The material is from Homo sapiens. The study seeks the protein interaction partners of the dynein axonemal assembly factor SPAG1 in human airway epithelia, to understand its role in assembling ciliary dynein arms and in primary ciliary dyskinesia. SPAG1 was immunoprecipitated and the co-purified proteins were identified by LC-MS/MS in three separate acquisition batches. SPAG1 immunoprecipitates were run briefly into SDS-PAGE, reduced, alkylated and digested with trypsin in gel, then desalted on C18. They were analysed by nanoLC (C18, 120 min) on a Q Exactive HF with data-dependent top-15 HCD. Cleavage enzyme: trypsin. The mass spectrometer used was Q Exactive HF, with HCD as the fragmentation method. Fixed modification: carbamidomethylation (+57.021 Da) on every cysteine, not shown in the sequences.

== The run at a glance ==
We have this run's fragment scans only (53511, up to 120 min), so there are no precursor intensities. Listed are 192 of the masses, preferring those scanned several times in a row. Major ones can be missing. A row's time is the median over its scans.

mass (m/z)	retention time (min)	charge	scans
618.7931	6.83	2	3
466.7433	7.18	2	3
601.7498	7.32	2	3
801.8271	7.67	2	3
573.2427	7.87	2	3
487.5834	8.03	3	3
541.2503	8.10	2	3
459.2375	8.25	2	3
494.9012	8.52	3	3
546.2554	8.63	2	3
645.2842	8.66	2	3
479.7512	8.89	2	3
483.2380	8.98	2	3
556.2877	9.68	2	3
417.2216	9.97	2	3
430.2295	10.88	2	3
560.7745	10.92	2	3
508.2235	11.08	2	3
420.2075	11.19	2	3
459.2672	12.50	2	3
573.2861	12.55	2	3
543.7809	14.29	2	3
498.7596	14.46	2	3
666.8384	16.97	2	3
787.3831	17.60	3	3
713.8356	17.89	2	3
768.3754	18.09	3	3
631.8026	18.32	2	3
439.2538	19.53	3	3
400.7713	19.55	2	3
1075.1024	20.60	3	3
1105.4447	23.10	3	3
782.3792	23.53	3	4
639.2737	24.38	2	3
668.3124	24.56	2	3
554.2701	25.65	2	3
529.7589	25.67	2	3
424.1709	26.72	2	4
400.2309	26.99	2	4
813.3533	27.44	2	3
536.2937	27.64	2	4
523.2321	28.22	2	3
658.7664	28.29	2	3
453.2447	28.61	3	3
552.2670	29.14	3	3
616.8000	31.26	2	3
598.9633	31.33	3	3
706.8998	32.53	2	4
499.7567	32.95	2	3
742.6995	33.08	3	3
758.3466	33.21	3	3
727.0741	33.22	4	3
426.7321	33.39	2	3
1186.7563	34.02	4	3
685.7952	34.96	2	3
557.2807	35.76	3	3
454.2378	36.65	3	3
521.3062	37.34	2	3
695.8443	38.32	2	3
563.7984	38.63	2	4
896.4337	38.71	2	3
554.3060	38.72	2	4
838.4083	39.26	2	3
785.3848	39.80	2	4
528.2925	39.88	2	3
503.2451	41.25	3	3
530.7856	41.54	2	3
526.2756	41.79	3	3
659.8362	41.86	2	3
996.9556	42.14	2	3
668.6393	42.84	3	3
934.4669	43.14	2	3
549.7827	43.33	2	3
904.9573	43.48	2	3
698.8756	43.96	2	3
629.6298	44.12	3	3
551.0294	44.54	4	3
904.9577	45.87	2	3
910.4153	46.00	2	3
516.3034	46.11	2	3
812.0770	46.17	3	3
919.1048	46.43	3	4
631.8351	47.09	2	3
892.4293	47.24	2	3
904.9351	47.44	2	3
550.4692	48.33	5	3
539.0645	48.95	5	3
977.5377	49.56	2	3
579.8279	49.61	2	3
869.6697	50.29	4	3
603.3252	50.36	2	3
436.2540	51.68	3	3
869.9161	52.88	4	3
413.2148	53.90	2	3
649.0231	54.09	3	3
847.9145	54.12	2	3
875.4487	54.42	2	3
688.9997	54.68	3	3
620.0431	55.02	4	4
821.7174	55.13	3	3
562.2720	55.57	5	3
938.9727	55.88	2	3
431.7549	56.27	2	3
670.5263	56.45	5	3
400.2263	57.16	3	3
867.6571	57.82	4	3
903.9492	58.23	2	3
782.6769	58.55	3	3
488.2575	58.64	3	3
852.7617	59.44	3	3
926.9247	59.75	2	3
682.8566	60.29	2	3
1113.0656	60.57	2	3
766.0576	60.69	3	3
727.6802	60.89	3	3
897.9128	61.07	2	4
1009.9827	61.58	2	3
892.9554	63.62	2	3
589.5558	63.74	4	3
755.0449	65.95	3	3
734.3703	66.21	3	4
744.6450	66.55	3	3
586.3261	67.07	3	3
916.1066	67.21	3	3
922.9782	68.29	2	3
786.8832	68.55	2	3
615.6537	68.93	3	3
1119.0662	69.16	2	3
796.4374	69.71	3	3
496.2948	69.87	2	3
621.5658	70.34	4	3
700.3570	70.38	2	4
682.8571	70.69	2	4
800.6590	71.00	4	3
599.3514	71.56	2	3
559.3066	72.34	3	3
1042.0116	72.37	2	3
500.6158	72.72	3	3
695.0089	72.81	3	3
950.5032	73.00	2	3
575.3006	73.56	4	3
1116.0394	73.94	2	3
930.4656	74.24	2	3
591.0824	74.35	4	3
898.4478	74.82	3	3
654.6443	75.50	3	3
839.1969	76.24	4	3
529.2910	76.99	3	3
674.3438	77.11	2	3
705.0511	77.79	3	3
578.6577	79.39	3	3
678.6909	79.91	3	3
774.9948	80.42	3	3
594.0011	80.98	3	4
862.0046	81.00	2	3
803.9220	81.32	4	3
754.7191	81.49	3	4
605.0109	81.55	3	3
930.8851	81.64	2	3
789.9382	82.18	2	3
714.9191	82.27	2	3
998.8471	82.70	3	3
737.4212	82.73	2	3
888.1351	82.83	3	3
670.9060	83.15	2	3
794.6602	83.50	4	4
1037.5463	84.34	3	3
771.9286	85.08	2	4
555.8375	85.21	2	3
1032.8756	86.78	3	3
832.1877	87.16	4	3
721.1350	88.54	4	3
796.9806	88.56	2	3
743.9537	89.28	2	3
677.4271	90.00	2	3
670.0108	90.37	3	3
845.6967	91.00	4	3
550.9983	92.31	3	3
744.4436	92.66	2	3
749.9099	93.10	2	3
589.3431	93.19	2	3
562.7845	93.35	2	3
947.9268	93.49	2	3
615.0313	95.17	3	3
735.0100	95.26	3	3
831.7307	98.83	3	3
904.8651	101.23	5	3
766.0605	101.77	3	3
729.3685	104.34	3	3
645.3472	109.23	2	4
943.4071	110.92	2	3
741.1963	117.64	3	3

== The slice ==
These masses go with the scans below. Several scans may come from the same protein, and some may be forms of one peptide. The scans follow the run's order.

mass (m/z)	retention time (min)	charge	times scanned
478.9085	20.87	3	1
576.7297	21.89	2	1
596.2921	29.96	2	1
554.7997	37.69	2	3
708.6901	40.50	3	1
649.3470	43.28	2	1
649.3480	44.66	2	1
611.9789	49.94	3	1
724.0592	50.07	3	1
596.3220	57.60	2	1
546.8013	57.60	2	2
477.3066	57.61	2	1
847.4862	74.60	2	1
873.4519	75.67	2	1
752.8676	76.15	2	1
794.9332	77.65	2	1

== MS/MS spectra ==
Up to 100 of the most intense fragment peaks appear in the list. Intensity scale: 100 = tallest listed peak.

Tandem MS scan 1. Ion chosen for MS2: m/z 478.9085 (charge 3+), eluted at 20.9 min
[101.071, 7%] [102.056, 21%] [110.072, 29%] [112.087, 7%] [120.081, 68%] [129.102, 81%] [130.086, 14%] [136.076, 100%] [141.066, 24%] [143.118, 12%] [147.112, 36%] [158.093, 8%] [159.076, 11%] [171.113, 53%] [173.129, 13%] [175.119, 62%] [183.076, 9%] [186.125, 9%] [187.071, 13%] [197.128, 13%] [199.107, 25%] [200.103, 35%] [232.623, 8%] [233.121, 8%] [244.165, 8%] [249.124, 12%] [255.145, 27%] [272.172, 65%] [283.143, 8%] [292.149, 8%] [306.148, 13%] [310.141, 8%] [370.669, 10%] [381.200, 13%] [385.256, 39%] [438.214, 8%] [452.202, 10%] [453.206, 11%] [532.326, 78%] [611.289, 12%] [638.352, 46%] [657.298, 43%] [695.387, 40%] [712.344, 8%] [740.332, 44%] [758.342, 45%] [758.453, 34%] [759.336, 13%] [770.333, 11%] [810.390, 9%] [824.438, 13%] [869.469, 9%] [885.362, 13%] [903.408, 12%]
Peak identities: y1 +R at 175.119, y2 +P at 272.172, y3 +L at 385.256, y4 +F at 532.326, y5 +Y at 695.387, y6 +E at 824.438, b3 +SRH at 381.200, b5 +TE at 611.289, b5(2+) at 306.148, b6 +E at 740.332, b6(2+) at 370.669, b7(2+) +Y at 452.202, y1-17 at 158.093, y2-17 at 255.145, b4-18(2+) at 232.623, Imm-E at 102.056, Imm-H at 110.072, Imm-R-17 at 112.087, Imm-F at 120.081, Imm-Y at 136.076
Candidate peptides:
1. SRHTEEYFLPR | confident, 99%

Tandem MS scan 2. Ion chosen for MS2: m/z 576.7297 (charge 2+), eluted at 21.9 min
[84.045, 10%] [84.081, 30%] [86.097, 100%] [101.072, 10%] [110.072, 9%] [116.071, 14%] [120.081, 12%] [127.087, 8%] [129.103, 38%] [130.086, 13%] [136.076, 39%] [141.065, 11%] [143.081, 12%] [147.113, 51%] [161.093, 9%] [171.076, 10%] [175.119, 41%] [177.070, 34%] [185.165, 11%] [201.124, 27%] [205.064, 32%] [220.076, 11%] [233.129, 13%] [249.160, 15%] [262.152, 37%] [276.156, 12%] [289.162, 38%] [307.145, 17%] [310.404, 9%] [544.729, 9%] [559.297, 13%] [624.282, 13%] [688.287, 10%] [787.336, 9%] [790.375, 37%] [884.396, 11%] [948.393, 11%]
Peak identities: y1 +K at 147.113, y2 +C at 307.145, y5 +SM[Oxidation]F at 688.287, y7 +PY at 948.393, b2 +M[Oxidation]G at 205.064, y1-18 at 129.103, y1-17 at 130.086, y5-64 at 624.282, y7-64 at 884.396, b2-64 at 141.065, a2 at 177.070, parent-64(2+) at 544.729, Imm-K-17 at 84.081, Imm-F at 120.081, Imm-Y at 136.076
Candidate peptides:
1. M[Oxidation]GPYSM[Oxidation]FCK | confident, 99%

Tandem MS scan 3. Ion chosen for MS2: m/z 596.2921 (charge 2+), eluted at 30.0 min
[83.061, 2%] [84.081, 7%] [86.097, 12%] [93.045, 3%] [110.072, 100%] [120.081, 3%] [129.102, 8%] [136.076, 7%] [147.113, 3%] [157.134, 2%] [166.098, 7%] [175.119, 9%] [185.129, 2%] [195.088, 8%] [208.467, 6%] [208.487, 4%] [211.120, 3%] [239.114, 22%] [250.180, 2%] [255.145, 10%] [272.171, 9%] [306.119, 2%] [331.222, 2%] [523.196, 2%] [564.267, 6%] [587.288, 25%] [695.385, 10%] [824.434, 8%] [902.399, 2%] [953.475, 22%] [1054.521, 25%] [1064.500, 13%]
Relative to scan 1, this peptide measures about 243.13 Da lighter. The peaks in common include scan 1's y1, y2, y5 and y6.
Peak identities: y1 +R at 175.119, y2 +P at 272.171, y5 +YFL at 695.385, y6 +E at 824.434, y7 +E at 953.475, y8 +T at 1054.521, b2 +HT at 239.114, y2-17 at 255.145, b7-18 at 902.399, a2 at 211.120, parent-18(2+) at 587.288, Imm-L/I at 86.097, Imm-H at 110.072, Imm-F at 120.081, Imm-Y at 136.076
Candidate peptides:
1. HTEEYFLPR | confident, 99%

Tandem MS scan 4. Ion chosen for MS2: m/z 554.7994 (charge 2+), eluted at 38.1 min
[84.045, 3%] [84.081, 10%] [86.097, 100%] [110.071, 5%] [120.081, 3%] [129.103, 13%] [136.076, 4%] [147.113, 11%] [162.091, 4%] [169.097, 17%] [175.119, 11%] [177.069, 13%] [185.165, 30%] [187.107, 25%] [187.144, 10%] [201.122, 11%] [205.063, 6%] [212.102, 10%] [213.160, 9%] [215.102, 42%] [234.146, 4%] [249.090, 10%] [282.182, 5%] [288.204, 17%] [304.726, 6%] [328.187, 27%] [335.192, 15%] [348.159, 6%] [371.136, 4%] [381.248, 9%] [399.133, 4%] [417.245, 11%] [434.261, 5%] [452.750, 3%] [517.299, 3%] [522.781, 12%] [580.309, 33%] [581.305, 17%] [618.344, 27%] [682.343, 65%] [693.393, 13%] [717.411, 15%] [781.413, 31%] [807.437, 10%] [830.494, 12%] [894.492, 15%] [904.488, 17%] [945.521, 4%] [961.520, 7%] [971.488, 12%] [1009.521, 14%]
Peak identities: y1 +K at 147.113, y2 +S at 234.146, y3 +T at 335.192, y4 +V at 434.261, y6 +TM[Oxidation] at 682.343, y7 +V at 781.413, y8 +L at 894.492, y9 +D at 1009.521, b2 +VD at 215.102, b3 +L at 328.187, y1-18 at 129.103, y5-64 at 517.299, y6-64 at 618.344, y7-64 at 717.411, y8-64 at 830.494, y9-64 at 945.521, a2 at 187.107, internal LV-28 at 185.165, internal VT at 201.122, internal LV at 213.160, internal TM[Oxidation] at 249.090, internal VTM[Oxidation] at 348.159, Imm-K-17 at 84.081, Imm-L/I at 86.097
Candidate peptides:
1. VDLVTM[Oxidation]VTSK | confident, 99%
Likely interfering peptide: M[Oxidation]GPNIYELR/2 at m/z 554.78, with y1 at 175.119, b2 at 205.063, y2 at 288.204, y3 at 417.245, y4 at 580.309, y5 at 693.393, y6 at 807.437, y7 at 904.488

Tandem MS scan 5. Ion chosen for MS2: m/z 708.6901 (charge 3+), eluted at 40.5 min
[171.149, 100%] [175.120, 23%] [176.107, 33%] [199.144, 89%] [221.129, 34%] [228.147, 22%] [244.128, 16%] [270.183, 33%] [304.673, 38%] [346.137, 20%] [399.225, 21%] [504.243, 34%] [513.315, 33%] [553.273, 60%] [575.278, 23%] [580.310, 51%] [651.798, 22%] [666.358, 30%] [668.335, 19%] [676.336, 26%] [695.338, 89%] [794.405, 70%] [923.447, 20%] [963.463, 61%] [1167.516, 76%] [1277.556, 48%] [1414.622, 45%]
Peak identities: y1 +R at 175.120, y4 +AEE at 504.243, y5 +A at 575.278, y6 +T at 676.336, y13 at 1277.556, y14 +H at 1414.622, y19(2+) at 963.463, b2 +VV at 199.144, b3 +A at 270.183, a2 at 171.149, internal TAA at 244.128, internal VAVE at 399.225
Candidate peptides:
1. VVAVEVLHGGGETAETAAEER | fairly confident, 90%

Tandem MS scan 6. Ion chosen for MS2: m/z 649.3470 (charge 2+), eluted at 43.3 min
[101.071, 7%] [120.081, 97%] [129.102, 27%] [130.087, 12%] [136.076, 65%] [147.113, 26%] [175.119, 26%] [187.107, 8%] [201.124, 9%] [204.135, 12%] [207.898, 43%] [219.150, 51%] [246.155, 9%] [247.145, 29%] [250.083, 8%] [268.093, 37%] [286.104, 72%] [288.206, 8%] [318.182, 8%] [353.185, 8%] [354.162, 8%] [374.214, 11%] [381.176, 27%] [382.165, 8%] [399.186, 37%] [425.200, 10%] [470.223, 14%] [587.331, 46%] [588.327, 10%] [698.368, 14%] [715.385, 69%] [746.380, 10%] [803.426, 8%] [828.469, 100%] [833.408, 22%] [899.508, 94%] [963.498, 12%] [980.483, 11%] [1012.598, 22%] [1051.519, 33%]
Peak identities: y1 +R at 175.119, y2 +A at 246.155, y3 +Q at 374.214, y5 +NV at 587.331, y6 +Q at 715.385, y7 +L at 828.469, y8 +A at 899.508, y9 +L at 1012.598, b2 +[Acetyl]-EN at 286.104, b3 +L at 399.186, b4 +A at 470.223, y6-17 at 698.368, b2-18 at 268.093, b3-18 at 381.176, b3-17 at 382.165, Imm-Q at 101.071
Candidate peptides:
1. [Acetyl]-ENLALQNVQAR | leaning, 80%

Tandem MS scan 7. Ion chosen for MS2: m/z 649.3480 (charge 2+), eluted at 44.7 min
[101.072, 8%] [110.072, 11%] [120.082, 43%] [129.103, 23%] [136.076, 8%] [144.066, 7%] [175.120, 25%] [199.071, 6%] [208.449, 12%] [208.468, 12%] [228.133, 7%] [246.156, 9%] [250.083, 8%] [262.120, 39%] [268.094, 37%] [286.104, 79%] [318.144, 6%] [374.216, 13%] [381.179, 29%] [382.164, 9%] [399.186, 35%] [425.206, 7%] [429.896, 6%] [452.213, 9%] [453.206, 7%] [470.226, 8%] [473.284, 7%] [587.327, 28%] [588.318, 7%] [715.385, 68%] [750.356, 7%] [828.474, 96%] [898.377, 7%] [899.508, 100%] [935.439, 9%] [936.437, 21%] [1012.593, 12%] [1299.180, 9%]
Peak identities: y1 +R at 175.120, y2 +A at 246.156, y3 +Q at 374.216, y4 +V at 473.284, y5 +N at 587.327, y6 +Q at 715.385, y7 +L at 828.474, y8 +A at 899.508, y9 +L at 1012.593, b2 +[Acetyl]-EN at 286.104, b3 +L at 399.186, b4 +A at 470.226, b2-18 at 268.094, b3-18 at 381.179, b3-17 at 382.164, b4-18 at 452.213, a1 at 144.066, internal NL at 228.133, Imm-Q at 101.072
Candidate peptides:
1. [Acetyl]-ENLALQNVQAR | tentative, 60%

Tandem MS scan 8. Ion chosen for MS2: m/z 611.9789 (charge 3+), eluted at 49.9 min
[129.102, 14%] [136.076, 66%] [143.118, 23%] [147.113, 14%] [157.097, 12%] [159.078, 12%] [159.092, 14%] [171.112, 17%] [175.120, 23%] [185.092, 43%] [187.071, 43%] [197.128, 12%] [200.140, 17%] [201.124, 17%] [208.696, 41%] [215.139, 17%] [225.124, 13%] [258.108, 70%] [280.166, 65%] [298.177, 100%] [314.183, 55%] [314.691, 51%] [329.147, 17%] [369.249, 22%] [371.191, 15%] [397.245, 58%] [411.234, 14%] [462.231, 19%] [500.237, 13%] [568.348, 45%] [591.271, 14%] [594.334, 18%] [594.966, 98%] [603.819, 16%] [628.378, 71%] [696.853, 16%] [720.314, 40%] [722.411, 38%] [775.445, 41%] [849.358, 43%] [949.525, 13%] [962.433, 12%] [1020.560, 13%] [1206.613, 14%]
Peak identities: y1 +R at 175.120, y7(2+) at 411.234, y9 +GA at 949.525, y10 +A at 1020.560, y12 +GE at 1206.613, y12(2+) at 603.819, y13(2+) +W at 696.853, b2 +GE at 187.071, b3 +A at 258.108, b4 +A at 329.147, a2 at 159.078, Imm-W at 159.092
Candidate peptides:
1. GEAALWGEAGAVHEAPLR | confident, 99%

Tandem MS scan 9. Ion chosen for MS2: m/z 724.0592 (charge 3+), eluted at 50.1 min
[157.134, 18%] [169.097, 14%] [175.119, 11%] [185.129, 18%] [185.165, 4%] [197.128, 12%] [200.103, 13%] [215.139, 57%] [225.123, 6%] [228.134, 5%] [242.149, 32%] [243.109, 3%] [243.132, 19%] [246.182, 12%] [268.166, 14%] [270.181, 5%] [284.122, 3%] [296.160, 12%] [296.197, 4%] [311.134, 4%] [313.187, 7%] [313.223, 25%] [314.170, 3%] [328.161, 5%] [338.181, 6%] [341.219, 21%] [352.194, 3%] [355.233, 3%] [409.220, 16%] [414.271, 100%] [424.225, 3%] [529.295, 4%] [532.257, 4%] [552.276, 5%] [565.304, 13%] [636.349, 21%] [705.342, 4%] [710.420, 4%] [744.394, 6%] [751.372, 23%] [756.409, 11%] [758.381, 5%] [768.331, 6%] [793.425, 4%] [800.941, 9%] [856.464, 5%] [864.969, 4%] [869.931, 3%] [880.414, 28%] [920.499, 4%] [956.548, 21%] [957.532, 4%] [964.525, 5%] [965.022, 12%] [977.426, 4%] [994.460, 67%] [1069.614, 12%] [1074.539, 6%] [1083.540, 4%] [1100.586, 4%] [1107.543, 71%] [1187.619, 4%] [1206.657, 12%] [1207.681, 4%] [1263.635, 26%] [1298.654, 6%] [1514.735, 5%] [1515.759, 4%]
Peak identities: y2 +VK at 246.182, y4 +PA at 414.271, y5 +D at 529.295, y9 at 956.548, y10 +I at 1069.614, y14(2+) at 744.394, y15(2+) +I at 800.941, y16(2+) +Q at 864.969, y18(2+) +AQ at 964.525, b2 +EL at 243.132, b3 +A at 314.170, y6-17(2+) at 313.187, y16-17(2+) at 856.464, y17-17(2+) at 920.499, b2-18 at 225.123, b3-18 at 296.160, b4-18 at 424.225, b5-18 at 552.276, b10-18 at 1083.540, b16-18(2+) at 869.931, a2 at 215.139, internal PAV at 268.166, internal DPA at 284.122, internal AQQ at 328.161, internal HIS at 338.181, internal LNI at 341.219
Candidate peptides:
1. ELAQQIGSHHISLNIDPAVK | confident, 99%

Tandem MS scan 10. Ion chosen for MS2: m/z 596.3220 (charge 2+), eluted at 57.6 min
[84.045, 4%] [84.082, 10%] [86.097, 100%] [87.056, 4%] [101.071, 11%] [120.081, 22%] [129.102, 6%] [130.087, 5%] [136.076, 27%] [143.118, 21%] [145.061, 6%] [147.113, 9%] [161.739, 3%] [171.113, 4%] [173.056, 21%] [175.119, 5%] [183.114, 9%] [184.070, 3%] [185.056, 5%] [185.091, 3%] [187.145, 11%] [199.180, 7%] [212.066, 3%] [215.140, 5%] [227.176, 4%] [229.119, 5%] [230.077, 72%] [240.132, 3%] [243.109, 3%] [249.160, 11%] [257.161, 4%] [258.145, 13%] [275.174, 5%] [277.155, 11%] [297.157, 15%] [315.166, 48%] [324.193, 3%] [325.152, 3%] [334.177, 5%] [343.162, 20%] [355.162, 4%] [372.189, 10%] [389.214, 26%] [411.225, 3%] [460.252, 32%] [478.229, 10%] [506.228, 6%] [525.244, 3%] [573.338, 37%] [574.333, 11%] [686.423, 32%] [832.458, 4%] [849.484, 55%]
Peak identities: y1 +K at 147.113, y2 +Q at 275.174, y3 +N at 389.214, y4 +A at 460.252, y5 +L at 573.338, y6 +L at 686.423, y7 +Y at 849.484, b2 +N[Deamidated]G at 173.056, b3 +G at 230.077, b4 +I at 343.162, b5 +Y at 506.228, y1-18 at 129.102, y1-17 at 130.087, y2-18 at 257.161, y2-17 at 258.145, y3-17 at 372.189, y7-17 at 832.458, b3-18 at 212.066, b4-18 at 325.152, a2 at 145.061, a4 at 315.166, a5 at 478.229, internal GI-28 at 143.118, internal GI at 171.113, internal LL-28 at 199.180, internal LL at 227.176, internal NQ at 243.109, internal IY-28 at 249.160, internal IY at 277.155, internal GIY at 334.177, Imm-Q-17 at 84.045, Imm-K-17 at 84.082, Imm-L/I at 86.097, Imm-N at 87.056, Imm-Q at 101.071, Imm-Y at 136.076
Candidate peptides:
1. N[Deamidated]GGIYLLANQK | confident, 99%

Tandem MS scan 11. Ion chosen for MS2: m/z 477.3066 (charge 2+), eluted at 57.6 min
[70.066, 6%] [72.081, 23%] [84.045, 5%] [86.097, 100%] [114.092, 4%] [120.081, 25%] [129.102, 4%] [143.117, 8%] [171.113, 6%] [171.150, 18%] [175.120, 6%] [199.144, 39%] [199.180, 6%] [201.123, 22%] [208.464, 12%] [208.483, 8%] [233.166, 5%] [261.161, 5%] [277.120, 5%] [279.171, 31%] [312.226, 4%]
Peak identities: -
Candidate peptides: not identified

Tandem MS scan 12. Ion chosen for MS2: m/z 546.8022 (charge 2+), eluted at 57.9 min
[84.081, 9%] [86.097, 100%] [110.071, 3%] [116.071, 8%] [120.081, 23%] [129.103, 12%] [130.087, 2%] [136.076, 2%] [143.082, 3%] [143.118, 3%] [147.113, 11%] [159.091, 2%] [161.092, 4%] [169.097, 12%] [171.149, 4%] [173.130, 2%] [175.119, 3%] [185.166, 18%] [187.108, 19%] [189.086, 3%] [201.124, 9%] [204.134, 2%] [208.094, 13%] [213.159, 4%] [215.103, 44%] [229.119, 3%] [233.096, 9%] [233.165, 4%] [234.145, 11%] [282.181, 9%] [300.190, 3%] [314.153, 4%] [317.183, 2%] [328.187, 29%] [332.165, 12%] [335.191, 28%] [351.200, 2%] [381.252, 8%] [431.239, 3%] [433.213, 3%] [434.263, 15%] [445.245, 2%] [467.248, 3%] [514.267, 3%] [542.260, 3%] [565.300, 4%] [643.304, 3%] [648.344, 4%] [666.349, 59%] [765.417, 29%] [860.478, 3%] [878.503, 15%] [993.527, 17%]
Compared with scan 4, the neutral mass is about 15.99 Da lighter. The peaks in common include that scan's b2, b3, y1, y2, y3 and y4. Shifted by that mass: that scan's y6 to 666.349, y7 to 765.417, y8 to 878.503, y9 to 993.527.
Peak identities: y1 +K at 147.113, y2 +S at 234.145, y3 +T at 335.191, y4 +V at 434.263, y5 +M at 565.300, y6 +T at 666.349, y7 +V at 765.417, y8 +L at 878.503, y9 +D at 993.527, b2 +VD at 215.103, b3 +L at 328.187, y1-18 at 129.103, y1-17 at 130.087, y3-18 at 317.183, y6-18 at 648.344, y8-17(2+) at 431.239, a2 at 187.108, a3 at 300.190, internal TS-28 at 161.092, internal VT-28 at 173.130, internal LV-28 at 185.166, internal TS at 189.086, internal VT at 201.124, internal LV at 213.159, internal DL at 229.119, internal TM at 233.096, internal VTM-18 at 314.153, internal VTM at 332.165, internal TMVT at 433.213, internal LVTM at 445.245, Imm-K-17 at 84.081, Imm-L/I at 86.097
Candidate peptides:
1. VDLVTMVTSK | confident, 99%

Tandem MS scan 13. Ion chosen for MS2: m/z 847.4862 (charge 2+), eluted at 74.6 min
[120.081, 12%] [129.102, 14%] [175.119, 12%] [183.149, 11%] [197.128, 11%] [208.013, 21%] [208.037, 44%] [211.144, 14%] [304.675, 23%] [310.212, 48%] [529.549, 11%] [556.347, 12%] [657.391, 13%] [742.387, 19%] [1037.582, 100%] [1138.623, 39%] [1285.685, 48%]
Peak identities: y1 +R at 175.119, y7 at 742.387, y10 +PVV at 1037.582, y11 +T at 1138.623, y12 +F at 1285.685, b2 +VP at 197.128, b3 +I at 310.212, b5 +VF at 556.347, b6 +T at 657.391, internal PI-28 at 183.149, internal PI at 211.144, Imm-F at 120.081
Candidate peptides:
1. VPIVFTPVVPGDVQAR | fairly confident, 90%

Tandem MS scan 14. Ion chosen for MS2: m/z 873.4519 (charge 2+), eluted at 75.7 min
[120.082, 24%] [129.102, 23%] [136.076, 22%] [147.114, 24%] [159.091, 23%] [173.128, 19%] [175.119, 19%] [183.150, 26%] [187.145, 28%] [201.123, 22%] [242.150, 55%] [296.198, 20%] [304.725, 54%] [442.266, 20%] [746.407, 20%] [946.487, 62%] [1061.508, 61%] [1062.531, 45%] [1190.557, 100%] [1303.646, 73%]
Peak identities: y1 +R at 175.119, y6 at 746.407, y8 +AE at 946.487, y9 +D at 1061.508, y10 +E at 1190.557, y11 +L at 1303.646, b2 +LS at 201.123, b4 +LQ at 442.266, b3-18 at 296.198, a2 at 173.128, internal LQ at 242.150
Candidate peptides:
1. LSLQLEDAETDELLR isolated at M+1 | confident, 99%

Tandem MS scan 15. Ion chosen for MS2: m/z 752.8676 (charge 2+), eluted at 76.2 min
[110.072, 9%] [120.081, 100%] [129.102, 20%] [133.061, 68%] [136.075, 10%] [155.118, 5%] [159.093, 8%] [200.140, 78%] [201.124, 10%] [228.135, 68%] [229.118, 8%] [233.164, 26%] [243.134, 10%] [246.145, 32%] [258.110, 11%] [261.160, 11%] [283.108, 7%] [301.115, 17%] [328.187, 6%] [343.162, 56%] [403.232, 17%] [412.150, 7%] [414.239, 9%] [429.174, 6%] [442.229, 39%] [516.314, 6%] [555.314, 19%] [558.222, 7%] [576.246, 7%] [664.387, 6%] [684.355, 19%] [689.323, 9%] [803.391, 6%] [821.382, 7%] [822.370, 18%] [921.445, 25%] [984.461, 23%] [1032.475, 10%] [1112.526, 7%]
Peak identities: -
Candidate peptides: unassigned

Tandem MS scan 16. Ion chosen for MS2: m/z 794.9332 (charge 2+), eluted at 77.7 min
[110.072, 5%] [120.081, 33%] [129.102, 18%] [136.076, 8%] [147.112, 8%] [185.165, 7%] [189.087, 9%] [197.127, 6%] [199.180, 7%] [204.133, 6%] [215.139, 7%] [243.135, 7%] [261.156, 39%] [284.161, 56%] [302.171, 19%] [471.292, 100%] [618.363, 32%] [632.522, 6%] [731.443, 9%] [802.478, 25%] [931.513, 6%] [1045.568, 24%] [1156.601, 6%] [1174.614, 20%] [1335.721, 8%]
Peak identities: y1 +K at 147.112, y2 +G at 204.133, y3 +G at 261.156, y5 +PI at 471.292, y6 +F at 618.363, y7 +L at 731.443, y8 +A at 802.478, y9 +E at 931.513, y10 +N at 1045.568, y11 +E at 1174.614, b2 +TS at 189.087, b3 +L at 302.171, y1-18 at 129.102, y11-18 at 1156.601, b3-18 at 284.161, internal LE-28 at 215.139, internal LE at 243.135, Imm-F at 120.081
Candidate peptides:
1. TSLLENEALFPIGGK | confident, 99%

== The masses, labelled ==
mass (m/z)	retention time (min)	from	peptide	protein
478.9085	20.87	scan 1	SRHTEEYFLPR	NADSYN1
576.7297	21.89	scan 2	M[Oxidation]GPYSM[Oxidation]FCK	NADSYN1
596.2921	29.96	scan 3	HTEEYFLPR	NADSYN1
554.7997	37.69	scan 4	VDLVTM[Oxidation]VTSK	NADSYN1
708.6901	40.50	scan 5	VVAVEVLHGGGETAETAAEER	ERICH3
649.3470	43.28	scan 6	[Acetyl]-ENLALQNVQAR (uncertain)	NADSYN1, if the peptide is right
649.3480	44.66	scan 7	[Acetyl]-ENLALQNVQAR (uncertain)	NADSYN1, if the peptide is right
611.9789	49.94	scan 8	GEAALWGEAGAVHEAPLR	ERICH3
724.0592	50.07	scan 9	ELAQQIGSHHISLNIDPAVK	NADSYN1
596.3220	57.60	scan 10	N[Deamidated]GGIYLLANQK	NADSYN1
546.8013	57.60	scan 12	VDLVTMVTSK	NADSYN1
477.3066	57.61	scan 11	not assigned	-
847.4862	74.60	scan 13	VPIVFTPVVPGDVQAR	CFAP74
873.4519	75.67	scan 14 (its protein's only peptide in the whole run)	LSLQLEDAETDELLR isolated at M+1	CFAP251 (rests on one peptide)
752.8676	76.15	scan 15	not assigned	-
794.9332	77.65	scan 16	TSLLENEALFPIGGK	ERICH3

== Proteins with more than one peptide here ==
- Scans 1, 2, 3, 4, 9, 10 and 12: 6 peptides of Glutamine-dependent NAD(+) synthetase (NADSYN1, Q6IA69). These scans cover residues 135-145, 213-233, 433-452 and 610-618 of its 706 residues. Scans 6 and 7 may belong here too.
- Scans 5, 8 and 16: 3 peptides of Glutamate-rich protein 3 (ERICH3, Q5RHP9). These scans cover residues 189-203, 793-810 and 1337-1357 of its 1530 residues.